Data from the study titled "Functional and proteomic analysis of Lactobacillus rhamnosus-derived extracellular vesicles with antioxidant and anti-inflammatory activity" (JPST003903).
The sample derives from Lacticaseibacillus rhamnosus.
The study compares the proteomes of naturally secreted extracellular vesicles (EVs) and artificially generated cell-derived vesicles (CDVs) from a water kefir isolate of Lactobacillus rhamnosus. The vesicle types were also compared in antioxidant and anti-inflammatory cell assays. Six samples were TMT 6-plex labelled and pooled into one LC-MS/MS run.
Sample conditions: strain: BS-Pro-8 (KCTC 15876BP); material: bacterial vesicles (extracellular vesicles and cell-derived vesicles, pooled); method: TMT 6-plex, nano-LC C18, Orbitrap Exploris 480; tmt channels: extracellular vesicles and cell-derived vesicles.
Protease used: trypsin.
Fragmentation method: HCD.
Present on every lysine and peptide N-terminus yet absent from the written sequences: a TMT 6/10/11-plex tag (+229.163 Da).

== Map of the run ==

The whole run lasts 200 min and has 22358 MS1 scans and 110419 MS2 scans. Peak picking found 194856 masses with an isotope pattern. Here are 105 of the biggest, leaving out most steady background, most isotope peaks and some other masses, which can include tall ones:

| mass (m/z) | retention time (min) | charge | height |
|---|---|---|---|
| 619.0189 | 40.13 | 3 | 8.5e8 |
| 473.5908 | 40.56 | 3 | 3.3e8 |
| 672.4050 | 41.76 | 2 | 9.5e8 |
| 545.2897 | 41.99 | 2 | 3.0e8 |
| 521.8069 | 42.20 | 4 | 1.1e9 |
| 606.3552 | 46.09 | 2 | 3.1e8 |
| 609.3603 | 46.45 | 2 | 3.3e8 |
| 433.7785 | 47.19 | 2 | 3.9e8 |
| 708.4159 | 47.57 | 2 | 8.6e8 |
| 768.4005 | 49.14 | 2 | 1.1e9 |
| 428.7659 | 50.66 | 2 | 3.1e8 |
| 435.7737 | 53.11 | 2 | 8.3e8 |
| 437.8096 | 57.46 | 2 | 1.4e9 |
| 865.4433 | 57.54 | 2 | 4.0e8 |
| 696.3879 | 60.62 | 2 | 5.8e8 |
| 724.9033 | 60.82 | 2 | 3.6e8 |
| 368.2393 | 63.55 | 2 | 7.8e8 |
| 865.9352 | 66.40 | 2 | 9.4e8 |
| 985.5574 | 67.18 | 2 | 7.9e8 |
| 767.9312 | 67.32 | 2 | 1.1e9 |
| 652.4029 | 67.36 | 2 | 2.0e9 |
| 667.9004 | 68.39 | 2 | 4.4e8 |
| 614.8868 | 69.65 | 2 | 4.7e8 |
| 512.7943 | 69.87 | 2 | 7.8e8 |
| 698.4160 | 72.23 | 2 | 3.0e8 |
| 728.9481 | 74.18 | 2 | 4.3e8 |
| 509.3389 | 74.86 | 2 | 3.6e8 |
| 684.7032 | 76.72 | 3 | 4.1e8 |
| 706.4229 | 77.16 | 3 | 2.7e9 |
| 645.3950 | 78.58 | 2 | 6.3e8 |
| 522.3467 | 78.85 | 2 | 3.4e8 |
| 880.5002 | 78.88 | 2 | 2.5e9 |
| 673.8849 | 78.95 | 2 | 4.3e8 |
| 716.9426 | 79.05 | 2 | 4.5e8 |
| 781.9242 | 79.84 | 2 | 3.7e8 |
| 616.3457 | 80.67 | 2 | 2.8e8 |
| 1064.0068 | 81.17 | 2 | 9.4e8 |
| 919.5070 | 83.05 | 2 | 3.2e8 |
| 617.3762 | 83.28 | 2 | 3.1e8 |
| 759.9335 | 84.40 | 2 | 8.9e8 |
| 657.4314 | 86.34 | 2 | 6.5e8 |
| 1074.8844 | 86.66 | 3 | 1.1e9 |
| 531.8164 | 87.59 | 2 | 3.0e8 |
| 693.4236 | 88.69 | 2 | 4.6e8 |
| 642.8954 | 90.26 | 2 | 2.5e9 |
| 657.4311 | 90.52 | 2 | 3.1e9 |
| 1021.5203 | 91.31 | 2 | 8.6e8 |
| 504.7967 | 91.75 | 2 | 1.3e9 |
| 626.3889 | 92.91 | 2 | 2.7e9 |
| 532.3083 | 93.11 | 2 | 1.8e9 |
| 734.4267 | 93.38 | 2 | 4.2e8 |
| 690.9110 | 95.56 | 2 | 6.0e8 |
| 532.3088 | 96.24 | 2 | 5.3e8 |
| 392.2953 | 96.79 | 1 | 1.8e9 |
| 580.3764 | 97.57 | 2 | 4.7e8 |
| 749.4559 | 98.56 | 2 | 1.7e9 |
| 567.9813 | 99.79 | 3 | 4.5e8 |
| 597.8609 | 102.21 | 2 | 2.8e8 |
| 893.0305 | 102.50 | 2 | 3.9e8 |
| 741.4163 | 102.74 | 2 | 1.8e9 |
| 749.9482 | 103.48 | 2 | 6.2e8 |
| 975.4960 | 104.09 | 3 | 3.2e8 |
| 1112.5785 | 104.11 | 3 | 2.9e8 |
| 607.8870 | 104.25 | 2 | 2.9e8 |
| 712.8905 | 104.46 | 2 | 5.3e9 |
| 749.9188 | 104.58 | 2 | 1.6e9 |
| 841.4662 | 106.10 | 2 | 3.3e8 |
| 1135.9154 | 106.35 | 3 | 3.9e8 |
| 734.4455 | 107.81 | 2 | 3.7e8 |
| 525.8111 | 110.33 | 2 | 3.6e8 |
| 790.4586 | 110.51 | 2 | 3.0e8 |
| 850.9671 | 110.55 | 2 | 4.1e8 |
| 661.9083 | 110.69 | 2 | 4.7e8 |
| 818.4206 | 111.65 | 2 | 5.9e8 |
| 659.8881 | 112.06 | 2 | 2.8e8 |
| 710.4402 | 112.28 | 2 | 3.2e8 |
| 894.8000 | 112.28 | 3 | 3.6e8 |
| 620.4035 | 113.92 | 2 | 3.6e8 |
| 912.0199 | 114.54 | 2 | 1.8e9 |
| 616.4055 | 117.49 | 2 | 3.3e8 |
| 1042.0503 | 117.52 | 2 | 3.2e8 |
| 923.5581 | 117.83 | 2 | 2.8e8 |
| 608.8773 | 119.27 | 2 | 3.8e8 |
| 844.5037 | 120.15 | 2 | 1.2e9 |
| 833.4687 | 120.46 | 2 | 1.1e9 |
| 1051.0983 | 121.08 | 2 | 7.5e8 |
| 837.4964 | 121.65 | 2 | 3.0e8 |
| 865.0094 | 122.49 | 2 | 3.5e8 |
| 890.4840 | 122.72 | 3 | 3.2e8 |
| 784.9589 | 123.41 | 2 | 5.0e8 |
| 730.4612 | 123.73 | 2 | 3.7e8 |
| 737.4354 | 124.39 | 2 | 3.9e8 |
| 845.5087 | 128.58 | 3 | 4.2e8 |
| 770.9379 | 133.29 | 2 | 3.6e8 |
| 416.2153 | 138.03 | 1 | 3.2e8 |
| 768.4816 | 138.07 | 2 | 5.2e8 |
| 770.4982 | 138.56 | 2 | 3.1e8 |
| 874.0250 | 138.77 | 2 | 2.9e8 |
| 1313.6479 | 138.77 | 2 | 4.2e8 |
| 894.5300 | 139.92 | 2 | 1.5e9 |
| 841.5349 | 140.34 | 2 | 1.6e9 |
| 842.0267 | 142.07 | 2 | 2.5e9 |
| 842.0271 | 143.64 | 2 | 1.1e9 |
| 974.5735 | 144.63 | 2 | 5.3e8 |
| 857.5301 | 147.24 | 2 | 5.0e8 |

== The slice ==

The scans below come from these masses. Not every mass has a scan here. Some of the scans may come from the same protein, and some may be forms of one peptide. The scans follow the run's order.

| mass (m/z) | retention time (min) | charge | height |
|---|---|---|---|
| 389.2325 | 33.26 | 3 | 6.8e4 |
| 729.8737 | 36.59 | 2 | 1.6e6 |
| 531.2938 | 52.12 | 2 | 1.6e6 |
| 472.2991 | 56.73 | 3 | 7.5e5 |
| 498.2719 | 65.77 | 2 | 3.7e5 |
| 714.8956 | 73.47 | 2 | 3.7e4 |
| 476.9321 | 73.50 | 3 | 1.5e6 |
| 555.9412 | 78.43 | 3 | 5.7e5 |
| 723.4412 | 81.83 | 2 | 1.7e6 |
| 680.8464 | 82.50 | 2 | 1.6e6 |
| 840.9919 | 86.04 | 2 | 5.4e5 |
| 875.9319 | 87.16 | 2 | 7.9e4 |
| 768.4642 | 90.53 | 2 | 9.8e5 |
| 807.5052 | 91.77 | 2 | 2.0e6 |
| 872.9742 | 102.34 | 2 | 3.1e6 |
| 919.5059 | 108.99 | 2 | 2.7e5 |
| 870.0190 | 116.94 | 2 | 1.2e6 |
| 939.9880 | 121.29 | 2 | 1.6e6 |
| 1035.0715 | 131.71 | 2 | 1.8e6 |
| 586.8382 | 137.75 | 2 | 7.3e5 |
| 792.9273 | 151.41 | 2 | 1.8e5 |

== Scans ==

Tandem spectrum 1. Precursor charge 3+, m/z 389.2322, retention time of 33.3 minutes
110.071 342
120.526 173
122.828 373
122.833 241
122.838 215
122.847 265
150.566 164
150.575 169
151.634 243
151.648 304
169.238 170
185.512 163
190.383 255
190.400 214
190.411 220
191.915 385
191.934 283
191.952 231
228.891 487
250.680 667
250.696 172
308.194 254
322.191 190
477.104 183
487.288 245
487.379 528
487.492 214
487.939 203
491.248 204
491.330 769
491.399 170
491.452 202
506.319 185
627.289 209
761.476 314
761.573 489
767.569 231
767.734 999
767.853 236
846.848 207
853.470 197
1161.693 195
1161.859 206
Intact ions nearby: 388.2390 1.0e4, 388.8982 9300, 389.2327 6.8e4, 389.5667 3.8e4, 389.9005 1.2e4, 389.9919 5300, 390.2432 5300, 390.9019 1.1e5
Ions assigned: -
Peptide call: not identified

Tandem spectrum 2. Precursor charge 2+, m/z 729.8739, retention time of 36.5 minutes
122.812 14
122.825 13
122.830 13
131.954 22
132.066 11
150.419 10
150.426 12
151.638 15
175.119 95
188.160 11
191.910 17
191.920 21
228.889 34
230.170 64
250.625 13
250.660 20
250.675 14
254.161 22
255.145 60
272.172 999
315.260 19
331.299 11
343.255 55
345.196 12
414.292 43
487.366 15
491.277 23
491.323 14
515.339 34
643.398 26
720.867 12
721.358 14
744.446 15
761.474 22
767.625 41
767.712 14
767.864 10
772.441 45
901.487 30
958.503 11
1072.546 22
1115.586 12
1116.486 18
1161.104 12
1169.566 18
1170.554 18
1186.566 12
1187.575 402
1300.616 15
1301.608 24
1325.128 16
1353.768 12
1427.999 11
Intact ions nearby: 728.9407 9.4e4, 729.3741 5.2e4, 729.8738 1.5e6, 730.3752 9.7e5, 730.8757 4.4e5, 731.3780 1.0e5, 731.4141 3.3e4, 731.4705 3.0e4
Ions assigned: 175.119 y1, 230.170 tag ion, 254.161 y2-H2O, 255.145 y2-NH3, 272.172 y2, 315.260 a1, 343.255 b1, 414.292 b2, 515.339 b3, 643.398 b4, 720.867 p-H2O^2+, 721.358 p-NH3^2+, 744.446 a5, 772.441 b5, 901.487 b6, 958.503 b7, 1072.546 b8, 1116.486 y10, 1169.566 b9-H2O, 1170.554 b9-NH3, 1187.575 b9
Peptide call: LATQEEGNDPR [high, 99%]
Source protein: 3'-5' exoribonuclease YhaM (yhaM, A0A6N2Y578)

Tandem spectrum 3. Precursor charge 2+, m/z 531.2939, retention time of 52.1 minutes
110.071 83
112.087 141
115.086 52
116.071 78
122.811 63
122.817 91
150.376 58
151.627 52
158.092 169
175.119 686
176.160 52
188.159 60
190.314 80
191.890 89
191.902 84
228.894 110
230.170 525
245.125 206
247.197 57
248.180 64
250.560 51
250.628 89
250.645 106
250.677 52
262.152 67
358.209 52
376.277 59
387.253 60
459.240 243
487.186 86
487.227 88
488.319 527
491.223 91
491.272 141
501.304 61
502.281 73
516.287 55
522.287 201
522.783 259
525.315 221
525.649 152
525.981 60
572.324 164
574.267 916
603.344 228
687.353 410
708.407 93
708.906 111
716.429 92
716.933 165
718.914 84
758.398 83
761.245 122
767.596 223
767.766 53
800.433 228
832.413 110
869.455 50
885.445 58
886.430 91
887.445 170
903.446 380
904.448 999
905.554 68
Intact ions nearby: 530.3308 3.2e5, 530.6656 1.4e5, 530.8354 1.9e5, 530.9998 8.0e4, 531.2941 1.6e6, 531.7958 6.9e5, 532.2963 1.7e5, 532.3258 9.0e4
Ions assigned: 112.087 imm(R-NH3), 158.092 y1-NH3, 175.119 y1, 230.170 tag ion, 245.125 y2-NH3, 262.152 y2, 358.209 y3-NH3, 459.240 b2, 488.319 y4, 522.287 p-H2O^2+, 522.783 p-NH3^2+, 574.267 b3, 603.344 y5, 687.353 b4, 800.433 b5, 869.455 b6-H2O
Peptide call: NDDILSR [fairly high, 95%]
Source protein: 2-dehydro-3-deoxy-D-gluconate 5-dehydrogenase KduD (kduD, A0A0E3CKR8)

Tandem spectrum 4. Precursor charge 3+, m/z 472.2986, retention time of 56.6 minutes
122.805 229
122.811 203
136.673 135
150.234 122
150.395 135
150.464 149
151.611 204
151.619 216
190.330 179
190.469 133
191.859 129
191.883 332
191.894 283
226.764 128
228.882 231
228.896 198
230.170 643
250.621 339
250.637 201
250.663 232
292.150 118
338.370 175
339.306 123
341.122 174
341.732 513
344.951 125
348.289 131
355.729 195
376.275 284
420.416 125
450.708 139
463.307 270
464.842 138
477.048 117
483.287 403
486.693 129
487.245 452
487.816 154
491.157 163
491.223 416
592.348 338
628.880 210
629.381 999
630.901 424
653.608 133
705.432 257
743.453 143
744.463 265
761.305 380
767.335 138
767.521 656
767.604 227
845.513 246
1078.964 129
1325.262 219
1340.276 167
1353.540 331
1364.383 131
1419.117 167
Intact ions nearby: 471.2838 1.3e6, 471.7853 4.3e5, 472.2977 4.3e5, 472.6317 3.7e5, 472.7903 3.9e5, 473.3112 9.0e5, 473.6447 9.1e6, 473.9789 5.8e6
Ions assigned: 230.170 tag ion, 250.663 b2^2+, 355.729 b4^2+, 376.275 y1, 463.307 y2, 483.287 b2-NH3, 592.348 y3, 705.432 y4
Peptide call: RNPLLESK [medium, 80%]
Source protein: 2-dehydro-3-deoxy-D-gluconate 5-dehydrogenase KduD (kduD, A0A0E3CKR8), if the peptide is right

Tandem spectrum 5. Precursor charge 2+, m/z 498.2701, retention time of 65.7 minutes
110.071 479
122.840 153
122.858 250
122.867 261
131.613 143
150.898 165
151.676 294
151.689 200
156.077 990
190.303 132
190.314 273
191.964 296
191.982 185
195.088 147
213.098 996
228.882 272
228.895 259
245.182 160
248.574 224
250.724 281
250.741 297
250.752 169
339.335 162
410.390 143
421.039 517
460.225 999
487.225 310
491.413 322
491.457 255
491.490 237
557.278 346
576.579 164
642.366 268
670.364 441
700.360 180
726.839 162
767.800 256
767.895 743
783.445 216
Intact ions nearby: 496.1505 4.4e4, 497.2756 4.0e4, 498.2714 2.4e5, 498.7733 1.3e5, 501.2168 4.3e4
Ions assigned: 110.071 imm(H), 156.077 y1, 195.088 y2-H2O, 213.098 y2, 460.225 b2, 557.278 b3, 642.366 a4, 670.364 b4, 783.445 b5
Peptide call: DDPILGH [high, 98%]
Source protein: Probable succinyl-diaminopimelate desuccinylase (E6L36_05610, A0A7X2J5C3)

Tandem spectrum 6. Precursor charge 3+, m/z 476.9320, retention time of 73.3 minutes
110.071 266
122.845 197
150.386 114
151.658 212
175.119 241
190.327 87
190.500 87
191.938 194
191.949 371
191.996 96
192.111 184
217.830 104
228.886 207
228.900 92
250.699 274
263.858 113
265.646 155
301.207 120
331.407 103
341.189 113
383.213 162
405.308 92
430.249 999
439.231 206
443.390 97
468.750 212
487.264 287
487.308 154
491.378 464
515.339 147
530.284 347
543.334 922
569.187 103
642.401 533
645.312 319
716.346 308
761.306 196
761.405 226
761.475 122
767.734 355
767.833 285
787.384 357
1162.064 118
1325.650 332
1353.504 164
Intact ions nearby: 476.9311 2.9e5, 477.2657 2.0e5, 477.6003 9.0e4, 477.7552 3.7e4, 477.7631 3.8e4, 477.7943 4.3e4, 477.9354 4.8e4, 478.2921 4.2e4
Ions assigned: 110.071 imm(H), 175.119 y1, 192.111 y3^2+, 265.646 y4^2+, 301.207 b1, 383.213 y3, 430.249 b2, 515.339 a3, 530.284 y4, 543.334 b3, 642.401 b4, 645.312 y5, 716.346 y6, 787.384 y7
Peptide call: AEIVAADFHAR [high, 99%]
Source protein: tRNA pseudouridine synthase A (truA, A0AAX0JYZ0)

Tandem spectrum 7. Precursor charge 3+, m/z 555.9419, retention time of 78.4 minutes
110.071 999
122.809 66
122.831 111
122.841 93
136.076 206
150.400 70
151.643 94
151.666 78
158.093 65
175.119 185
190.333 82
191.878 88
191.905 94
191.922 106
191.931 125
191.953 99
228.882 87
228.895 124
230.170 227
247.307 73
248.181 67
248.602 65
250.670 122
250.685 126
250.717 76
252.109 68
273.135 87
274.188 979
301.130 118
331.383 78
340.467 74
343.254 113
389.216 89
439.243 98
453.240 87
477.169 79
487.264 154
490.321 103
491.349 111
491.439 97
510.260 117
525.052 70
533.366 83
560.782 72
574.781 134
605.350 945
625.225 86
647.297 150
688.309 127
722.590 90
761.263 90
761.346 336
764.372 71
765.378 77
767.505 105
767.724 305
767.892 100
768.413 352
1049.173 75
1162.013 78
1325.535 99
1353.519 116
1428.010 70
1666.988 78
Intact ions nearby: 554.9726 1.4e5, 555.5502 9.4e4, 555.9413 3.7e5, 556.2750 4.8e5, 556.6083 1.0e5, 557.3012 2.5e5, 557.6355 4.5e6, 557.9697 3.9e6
Ions assigned: 110.071 imm(H), 136.076 imm(Y), 158.093 y1-NH3, 175.119 y1, 230.170 tag ion, 252.109 int. HN, 273.135 int. YH-CO, 274.188 y2, 301.130 int. YH, 343.254 b1, 389.216 y3, 453.240 b5^2+, 490.321 b2, 510.260 b6^2+, 574.781 b7^2+, 605.350 b3, 647.297 y5, 688.309 b9-NH3^2+, 761.346 y6, 768.413 b4
Peptide call: LFDYHNEEDVR [high, 99%]
Source protein: 3'-5' exoribonuclease YhaM (yhaM, A0A6N2Y578)

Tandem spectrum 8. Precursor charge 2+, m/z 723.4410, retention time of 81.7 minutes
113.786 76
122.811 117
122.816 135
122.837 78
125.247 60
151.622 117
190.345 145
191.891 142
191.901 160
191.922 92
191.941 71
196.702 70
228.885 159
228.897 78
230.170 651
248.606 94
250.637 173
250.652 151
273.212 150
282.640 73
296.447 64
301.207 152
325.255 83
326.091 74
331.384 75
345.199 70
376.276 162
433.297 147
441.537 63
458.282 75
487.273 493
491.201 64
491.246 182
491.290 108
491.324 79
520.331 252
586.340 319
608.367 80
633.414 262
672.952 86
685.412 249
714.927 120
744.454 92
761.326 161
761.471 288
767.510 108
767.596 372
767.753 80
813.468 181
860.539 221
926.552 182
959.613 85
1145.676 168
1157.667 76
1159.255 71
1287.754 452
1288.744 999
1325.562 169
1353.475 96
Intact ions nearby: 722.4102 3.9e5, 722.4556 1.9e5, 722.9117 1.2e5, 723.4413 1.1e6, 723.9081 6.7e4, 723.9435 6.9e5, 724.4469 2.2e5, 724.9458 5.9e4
Ions assigned: 230.170 tag ion, 273.212 a1, 301.207 b1, 376.276 y1, 433.297 y2, 487.273 b3, 520.331 y3, 586.340 b4, 633.414 y4, 685.412 b5, 714.927 p-NH3^2+, 744.454 y5-NH3, 761.471 y5, 813.468 b6, 860.539 y6, 926.552 b7, 959.613 y7, 1145.676 y9
Peptide call: AGEVVQLSGK [high, 99%]
Source protein: 3'-5' exoribonuclease YhaM (yhaM, A0A6N2Y578)

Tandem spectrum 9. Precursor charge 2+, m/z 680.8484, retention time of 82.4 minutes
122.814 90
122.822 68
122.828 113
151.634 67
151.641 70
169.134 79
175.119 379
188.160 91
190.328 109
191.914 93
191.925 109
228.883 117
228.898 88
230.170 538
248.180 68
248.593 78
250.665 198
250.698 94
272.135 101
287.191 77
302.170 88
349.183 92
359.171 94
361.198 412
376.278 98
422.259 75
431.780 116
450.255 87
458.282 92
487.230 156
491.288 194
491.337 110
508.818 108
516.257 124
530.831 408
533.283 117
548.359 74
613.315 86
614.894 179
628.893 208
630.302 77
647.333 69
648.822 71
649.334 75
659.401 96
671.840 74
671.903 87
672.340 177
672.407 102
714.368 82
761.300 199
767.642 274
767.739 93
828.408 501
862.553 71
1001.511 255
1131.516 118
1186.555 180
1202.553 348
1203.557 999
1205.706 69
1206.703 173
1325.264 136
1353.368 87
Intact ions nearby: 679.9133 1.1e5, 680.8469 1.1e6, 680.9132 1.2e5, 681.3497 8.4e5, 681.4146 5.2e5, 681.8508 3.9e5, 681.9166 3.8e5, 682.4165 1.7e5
Ions assigned: 175.119 y1, 230.170 tag ion, 272.135 y2-NH3, 287.191 b1, 359.171 int. NPF, 422.259 a2, 450.255 b2, 516.257 y4-NH3, 533.283 y4, 613.315 b3, 630.302 y5-NH3, 647.333 y5, 671.840 p-H2O^2+, 672.340 p-NH3^2+, 714.368 b4, 828.408 b5, 1186.555 b8
Peptide call: GYYTNPFNR [high, 99%]
Source protein: tRNA pseudouridine synthase A (truA, A0AAX0JYZ0)

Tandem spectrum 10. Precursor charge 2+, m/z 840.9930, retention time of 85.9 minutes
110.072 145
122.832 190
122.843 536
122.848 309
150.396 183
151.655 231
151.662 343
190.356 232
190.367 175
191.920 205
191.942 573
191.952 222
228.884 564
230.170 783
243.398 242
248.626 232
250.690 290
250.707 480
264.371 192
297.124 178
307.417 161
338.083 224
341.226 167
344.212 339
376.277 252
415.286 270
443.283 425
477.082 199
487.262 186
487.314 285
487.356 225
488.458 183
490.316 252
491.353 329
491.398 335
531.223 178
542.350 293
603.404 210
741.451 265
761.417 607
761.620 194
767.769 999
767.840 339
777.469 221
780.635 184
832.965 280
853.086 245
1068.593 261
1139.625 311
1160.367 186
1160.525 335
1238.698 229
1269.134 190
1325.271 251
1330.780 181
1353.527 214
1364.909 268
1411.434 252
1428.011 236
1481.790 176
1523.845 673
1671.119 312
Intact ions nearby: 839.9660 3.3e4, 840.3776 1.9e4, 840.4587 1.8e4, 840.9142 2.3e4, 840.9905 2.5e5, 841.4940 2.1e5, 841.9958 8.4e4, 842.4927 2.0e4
Ions assigned: 230.170 tag ion, 344.212 b1, 376.277 y1, 415.286 a2, 443.283 b2, 490.316 y2, 542.350 b3, 603.404 y3, 741.451 b5, 777.469 y5, 1068.593 y7, 1139.625 y8, 1238.698 y9
Peptide call: NVVAQYSSLNK [high, 99%]
Source protein: 3'-5' exoribonuclease YhaM (yhaM, A0A6N2Y578)

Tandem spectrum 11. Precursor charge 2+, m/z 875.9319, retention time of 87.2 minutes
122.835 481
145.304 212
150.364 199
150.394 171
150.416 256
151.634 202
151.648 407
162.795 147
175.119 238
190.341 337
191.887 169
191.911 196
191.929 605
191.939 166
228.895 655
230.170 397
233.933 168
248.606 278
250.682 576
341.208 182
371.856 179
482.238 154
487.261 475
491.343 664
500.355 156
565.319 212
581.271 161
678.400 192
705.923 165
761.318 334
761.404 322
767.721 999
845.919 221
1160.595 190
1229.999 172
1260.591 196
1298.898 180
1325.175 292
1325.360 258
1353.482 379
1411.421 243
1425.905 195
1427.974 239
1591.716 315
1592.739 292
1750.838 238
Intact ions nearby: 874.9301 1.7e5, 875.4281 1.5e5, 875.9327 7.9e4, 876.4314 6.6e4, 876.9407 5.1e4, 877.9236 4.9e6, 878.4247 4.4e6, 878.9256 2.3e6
Ions assigned: -
Peptide call: no peptide assigned

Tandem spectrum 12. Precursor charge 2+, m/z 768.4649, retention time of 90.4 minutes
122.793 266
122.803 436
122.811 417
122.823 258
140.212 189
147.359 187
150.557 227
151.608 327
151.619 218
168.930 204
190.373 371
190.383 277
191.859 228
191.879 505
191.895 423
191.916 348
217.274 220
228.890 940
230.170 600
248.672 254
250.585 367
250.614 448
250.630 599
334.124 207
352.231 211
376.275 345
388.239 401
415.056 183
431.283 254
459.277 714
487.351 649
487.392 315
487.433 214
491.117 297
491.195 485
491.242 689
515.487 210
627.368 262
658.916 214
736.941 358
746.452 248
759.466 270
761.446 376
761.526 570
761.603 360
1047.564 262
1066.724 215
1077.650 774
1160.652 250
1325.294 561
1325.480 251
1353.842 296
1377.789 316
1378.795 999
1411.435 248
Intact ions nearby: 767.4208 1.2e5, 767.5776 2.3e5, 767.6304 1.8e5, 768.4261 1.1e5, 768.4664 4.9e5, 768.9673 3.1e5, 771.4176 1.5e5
Ions assigned: 230.170 tag ion, 376.275 y1, 388.239 b2, 431.283 a3, 459.277 b3, 627.368 b5, 759.466 p-H2O^2+, 1047.564 b9, 1077.650 y8, 1160.652 b10
Peptide call: GTAPASGLYLK [fairly high, 95%]
Source protein: tRNA pseudouridine synthase A (truA, A0AAX0JYZ0)

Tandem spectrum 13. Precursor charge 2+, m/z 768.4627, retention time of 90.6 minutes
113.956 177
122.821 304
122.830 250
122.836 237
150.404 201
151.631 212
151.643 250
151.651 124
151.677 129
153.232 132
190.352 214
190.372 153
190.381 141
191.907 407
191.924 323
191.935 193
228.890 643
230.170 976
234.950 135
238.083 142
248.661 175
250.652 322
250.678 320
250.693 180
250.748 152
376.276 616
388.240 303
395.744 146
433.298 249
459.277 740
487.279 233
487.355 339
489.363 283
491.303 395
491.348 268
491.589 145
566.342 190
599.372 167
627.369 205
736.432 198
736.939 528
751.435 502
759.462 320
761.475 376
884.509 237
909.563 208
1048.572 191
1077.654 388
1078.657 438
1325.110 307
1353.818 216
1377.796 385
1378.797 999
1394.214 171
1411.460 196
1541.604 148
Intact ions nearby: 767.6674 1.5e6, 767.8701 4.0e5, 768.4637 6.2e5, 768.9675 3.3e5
Same precursor as scan 12 and at about the same time. Shared peaks include that scan's b2, b3, b5, y1 and y8.
Ions assigned: 230.170 tag ion, 376.276 y1, 388.240 b2, 459.277 b3, 489.363 y2, 566.342 y9-NH3^2+, 599.372 a5, 627.369 b5, 759.462 p-H2O^2+, 884.509 b8, 909.563 y6, 1077.654 y8, 1078.657 y8 13C
Peptide call: GTAPASGLYLK [high, 99%]
Source protein: tRNA pseudouridine synthase A (truA, A0AAX0JYZ0)

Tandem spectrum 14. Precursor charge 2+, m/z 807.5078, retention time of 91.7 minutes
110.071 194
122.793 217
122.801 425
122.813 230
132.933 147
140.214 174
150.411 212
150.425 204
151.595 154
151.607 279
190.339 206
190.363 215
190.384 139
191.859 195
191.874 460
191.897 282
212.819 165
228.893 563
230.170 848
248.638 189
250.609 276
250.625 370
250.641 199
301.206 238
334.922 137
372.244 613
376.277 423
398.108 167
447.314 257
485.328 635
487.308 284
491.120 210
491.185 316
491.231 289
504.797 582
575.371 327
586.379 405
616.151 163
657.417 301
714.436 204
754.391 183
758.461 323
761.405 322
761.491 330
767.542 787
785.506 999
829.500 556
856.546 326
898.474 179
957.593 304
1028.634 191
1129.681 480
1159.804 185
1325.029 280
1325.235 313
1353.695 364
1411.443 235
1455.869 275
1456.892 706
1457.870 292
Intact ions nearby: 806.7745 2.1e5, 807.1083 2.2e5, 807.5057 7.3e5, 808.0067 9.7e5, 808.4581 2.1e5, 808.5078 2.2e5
Ions assigned: 230.170 tag ion, 301.206 b1, 372.244 b2, 376.277 y1, 447.314 y2, 485.328 b3, 575.371 y3, 586.379 b4, 657.417 b5, 758.461 b6, 785.506 y5, 829.500 b7, 856.546 y6, 957.593 y7, 1028.634 y8, 1129.681 y9
Peptide call: AALTATAPLQAK [high, 99%]
Source protein: Probable succinyl-diaminopimelate desuccinylase (E6L36_05610, A0A7X2J5C3)

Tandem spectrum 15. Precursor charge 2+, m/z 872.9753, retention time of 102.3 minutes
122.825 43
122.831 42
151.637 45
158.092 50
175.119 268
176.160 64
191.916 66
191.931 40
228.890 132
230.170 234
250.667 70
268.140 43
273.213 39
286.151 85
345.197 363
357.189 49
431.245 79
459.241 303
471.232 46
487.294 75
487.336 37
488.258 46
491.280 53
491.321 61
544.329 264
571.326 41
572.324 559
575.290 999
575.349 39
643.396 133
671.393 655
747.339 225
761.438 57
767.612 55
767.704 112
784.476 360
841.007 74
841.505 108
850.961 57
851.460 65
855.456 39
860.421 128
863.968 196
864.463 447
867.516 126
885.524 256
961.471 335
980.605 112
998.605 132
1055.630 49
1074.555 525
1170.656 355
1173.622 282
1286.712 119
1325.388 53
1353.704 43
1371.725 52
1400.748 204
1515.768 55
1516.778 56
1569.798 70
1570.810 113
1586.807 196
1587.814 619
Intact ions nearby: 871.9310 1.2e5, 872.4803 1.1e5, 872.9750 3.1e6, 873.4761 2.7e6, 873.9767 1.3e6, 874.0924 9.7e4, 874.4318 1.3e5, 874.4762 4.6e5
Ions assigned: 158.092 y1-NH3, 175.119 y1, 230.170 tag ion, 286.151 y2-NH3, 345.197 b1, 357.189 y3-NH3, 431.245 a2, 459.241 b2, 471.232 y4-NH3, 488.258 y4, 544.329 a3, 572.324 b3, 575.290 y5, 643.396 a4, 671.393 b4, 747.339 y7, 784.476 b5, 860.421 y8, 863.968 p-H2O^2+, 864.463 p-NH3^2+, 867.516 b6-H2O, 885.524 b6, 961.471 y9, 980.605 b7-H2O, 998.605 b7, 1055.630 b8, 1074.555 y10, 1170.656 b9, 1173.622 y11, 1286.712 y12, 1371.725 b11, 1400.748 y13
Peptide call: DNLVLTIGDSNAQR [high, 99%]
Source protein: Probable succinyl-diaminopimelate desuccinylase (E6L36_05610, A0A7X2J5C3)

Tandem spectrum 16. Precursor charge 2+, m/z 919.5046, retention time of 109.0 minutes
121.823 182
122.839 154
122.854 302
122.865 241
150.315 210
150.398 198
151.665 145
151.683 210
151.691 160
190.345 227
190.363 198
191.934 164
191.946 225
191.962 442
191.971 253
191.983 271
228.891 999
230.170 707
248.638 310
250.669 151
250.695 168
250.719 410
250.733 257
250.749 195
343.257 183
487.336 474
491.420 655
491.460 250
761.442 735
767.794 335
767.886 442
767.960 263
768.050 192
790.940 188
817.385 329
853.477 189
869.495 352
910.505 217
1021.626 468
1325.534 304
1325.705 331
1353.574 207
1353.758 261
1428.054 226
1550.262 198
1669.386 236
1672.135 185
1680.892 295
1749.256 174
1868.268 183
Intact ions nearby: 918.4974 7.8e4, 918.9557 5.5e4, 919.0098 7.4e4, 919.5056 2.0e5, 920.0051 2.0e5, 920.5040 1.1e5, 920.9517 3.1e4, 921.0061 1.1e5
Ions assigned: -
Peptide call: none found

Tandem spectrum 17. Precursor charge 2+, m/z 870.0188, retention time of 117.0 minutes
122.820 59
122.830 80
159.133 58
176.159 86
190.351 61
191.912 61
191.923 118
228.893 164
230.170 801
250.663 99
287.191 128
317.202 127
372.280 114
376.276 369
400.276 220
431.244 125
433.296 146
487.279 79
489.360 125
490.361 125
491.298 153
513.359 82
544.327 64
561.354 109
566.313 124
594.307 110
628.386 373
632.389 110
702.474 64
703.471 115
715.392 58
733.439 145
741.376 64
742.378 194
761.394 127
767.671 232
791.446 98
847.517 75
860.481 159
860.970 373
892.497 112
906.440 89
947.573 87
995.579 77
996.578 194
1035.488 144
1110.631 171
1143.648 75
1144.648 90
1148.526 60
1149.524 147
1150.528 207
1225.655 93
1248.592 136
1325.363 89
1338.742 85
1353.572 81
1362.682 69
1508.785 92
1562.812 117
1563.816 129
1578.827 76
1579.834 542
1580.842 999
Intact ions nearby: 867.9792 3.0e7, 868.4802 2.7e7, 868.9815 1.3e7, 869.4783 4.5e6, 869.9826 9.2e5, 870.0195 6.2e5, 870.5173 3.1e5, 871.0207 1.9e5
Ions assigned: 230.170 tag ion, 287.191 b1, 372.280 a2, 376.276 y1, 400.276 b2, 433.296 y2, 513.359 b3, 544.327 y3-NH3, 561.354 y3, 628.386 b4, 632.389 y4, 733.439 y5, 791.446 b5, 892.497 b6, 947.573 y7, 1110.631 y8, 1225.655 y9, 1338.742 y10
Peptide call: GIIDYTLTAQGK as its M+1 isotope [high, 99%]
Source protein: Probable succinyl-diaminopimelate desuccinylase (E6L36_05610, A0A7X2J5C3)

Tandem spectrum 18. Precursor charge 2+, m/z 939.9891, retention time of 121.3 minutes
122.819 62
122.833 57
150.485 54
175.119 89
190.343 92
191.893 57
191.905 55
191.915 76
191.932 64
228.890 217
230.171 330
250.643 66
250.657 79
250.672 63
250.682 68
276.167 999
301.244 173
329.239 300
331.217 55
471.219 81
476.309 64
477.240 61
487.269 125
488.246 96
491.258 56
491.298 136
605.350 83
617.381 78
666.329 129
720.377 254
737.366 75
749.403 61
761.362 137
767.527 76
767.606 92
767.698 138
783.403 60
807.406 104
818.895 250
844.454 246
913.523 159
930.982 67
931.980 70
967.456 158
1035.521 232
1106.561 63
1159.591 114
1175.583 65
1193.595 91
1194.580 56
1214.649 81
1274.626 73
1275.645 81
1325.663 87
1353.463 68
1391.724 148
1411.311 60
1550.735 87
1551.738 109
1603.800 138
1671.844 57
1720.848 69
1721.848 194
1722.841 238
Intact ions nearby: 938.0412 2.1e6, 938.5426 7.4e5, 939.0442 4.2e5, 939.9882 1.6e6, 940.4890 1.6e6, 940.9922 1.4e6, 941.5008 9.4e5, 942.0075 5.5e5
Ions assigned: 175.119 y1, 230.171 tag ion, 276.167 y2, 301.244 a1, 329.239 b1, 471.219 y4-NH3, 476.309 b2, 488.246 y4, 605.350 b3, 720.377 b4, 807.406 b5, 844.454 y8, 930.982 p-H2O^2+, 1035.521 b7, 1106.561 b8, 1159.591 y11, 1175.583 b9-H2O, 1193.595 b9, 1274.626 y12, 1391.724 b11, 1550.735 y14, 1551.738 y14 13C, 1603.800 b13
Peptide call: VFEDSLDASVVPDTR [high, 99%]
Source protein: PadR family transcriptional regulator (E6L36_02060, A0A508YHI5)

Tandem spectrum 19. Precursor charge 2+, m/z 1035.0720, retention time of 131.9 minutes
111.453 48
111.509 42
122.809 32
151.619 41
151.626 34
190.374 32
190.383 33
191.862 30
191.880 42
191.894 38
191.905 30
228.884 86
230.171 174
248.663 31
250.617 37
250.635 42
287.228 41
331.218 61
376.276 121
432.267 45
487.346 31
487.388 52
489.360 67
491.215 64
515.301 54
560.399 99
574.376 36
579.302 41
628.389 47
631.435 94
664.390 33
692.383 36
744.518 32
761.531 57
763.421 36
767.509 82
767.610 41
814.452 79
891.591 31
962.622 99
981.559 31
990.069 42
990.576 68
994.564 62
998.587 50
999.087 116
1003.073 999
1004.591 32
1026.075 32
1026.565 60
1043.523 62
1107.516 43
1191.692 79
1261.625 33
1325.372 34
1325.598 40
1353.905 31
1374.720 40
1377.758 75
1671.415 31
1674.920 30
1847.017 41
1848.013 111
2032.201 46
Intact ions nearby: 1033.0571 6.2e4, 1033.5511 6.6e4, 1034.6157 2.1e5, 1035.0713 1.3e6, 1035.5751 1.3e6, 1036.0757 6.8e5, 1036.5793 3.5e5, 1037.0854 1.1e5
Ions assigned: 230.171 tag ion, 331.218 b1, 376.276 y1, 432.267 b2, 489.360 y2, 515.301 b3-CH4SO, 560.399 y3, 579.302 b3, 628.389 b4-CH4SO, 631.435 y4, 664.390 a4, 692.383 b4, 744.518 y5, 763.421 b5, 814.452 b6-CH4SO, 891.591 y6, 962.622 y7, 1003.073 p-CH4SO^2+, 1026.075 p-H2O^2+, 1026.565 p-NH3^2+, 1043.523 b8-CH4SO, 1107.516 b8, 1191.692 y9, 1261.625 b10-CH4SO, 1377.758 y11, 1674.920 y14-CH4SO
Peptide call: TTM[+15.9949]IADNDAFIAALK [high, 99%]
Source protein: Probable succinyl-diaminopimelate desuccinylase (E6L36_05610, A0A7X2J5C3)

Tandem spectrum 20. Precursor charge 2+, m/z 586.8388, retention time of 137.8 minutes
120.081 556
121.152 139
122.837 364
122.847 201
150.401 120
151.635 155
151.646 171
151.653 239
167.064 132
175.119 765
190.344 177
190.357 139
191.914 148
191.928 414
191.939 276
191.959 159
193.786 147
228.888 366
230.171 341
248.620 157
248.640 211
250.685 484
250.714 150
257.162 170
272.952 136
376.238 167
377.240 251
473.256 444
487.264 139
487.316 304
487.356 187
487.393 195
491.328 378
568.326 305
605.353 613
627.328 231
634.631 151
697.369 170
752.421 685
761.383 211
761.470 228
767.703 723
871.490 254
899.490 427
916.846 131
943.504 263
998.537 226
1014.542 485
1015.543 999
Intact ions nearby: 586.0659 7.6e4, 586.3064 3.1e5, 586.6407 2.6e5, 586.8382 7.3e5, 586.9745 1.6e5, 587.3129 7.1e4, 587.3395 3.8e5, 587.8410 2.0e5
Ions assigned: 120.081 imm(F), 175.119 y1, 230.171 tag ion, 257.162 y2-NH3, 377.240 b1, 568.326 y4, 605.353 b3, 697.369 y5, 752.421 b4, 871.490 a5, 899.490 b5
Peptide call: FVEFFVR [fairly high, 90%]
Source protein: VanZ family protein (HWN39_04070, A0A7Y7QEN5)

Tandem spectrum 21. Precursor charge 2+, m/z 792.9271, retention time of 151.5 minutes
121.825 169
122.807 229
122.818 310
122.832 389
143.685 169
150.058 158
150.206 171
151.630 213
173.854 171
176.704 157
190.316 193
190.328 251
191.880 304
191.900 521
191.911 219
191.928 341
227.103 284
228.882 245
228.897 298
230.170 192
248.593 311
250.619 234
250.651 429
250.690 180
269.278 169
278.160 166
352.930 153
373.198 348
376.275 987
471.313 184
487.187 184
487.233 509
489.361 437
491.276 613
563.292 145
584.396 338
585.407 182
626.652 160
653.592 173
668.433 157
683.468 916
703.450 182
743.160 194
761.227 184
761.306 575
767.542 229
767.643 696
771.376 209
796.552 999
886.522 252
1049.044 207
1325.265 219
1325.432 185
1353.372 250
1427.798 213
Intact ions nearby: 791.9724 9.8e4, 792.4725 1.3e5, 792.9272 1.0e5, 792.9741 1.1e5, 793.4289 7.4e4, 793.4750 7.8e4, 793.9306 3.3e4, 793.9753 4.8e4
Ions assigned: -
Peptide call: not identified

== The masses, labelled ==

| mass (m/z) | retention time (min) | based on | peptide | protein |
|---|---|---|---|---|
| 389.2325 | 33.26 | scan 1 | not assigned | - |
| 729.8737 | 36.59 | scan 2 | LATQEEGNDPR | yhaM |
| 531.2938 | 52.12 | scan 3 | NDDILSR | kduD |
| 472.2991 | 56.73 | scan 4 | RNPLLESK (uncertain) | kduD, if the peptide is right |
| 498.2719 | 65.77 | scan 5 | DDPILGH | Probable succinyl-diaminopimelate desuccinylase (A0A7X2J5C3) |
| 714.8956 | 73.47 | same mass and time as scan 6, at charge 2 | AEIVAADFHAR | truA |
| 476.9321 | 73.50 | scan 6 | AEIVAADFHAR | truA |
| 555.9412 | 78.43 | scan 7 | LFDYHNEEDVR | yhaM |
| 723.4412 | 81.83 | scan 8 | AGEVVQLSGK | yhaM |
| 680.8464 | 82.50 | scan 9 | GYYTNPFNR | truA |
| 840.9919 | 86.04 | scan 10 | NVVAQYSSLNK | yhaM |
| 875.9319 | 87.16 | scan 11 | not assigned | - |
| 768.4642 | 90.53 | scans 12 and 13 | GTAPASGLYLK | truA |
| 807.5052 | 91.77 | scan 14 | AALTATAPLQAK | Probable succinyl-diaminopimelate desuccinylase (A0A7X2J5C3) |
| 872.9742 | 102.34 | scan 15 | DNLVLTIGDSNAQR | Probable succinyl-diaminopimelate desuccinylase (A0A7X2J5C3) |
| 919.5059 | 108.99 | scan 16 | not assigned | - |
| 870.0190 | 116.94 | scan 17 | GIIDYTLTAQGK as its M+1 isotope | Probable succinyl-diaminopimelate desuccinylase (A0A7X2J5C3) |
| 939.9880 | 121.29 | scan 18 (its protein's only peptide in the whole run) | VFEDSLDASVVPDTR | PadR family transcriptional regulator (A0A508YHI5) (rests on one peptide) |
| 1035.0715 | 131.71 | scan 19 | TTM[+15.9949]IADNDAFIAALK | Probable succinyl-diaminopimelate desuccinylase (A0A7X2J5C3) |
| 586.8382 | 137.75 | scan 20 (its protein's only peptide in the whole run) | FVEFFVR | VanZ family protein (A0A7Y7QEN5) (rests on one peptide) |
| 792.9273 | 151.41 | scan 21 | not assigned | - |

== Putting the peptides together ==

- Scans 2, 7, 8 and 10: 4 peptides of 3'-5' exoribonuclease YhaM (yhaM, A0A6N2Y578). These scans cover residues 8-18, 66-75, 92-102 and 176-186 of its 325 residues.
- Scans 5, 14, 15, 17 and 19: 5 peptides of Probable succinyl-diaminopimelate desuccinylase (E6L36_05610, A0A7X2J5C3). These scans cover residues 66-79, 189-200, 223-241 and 270-284 of its 389 residues.
- Scans 6, 9, 12 and 13: 3 peptides of tRNA pseudouridine synthase A (truA, A0AAX0JYZ0). These scans cover residues 93-103, 118-126 and 233-243 of its 247 residues.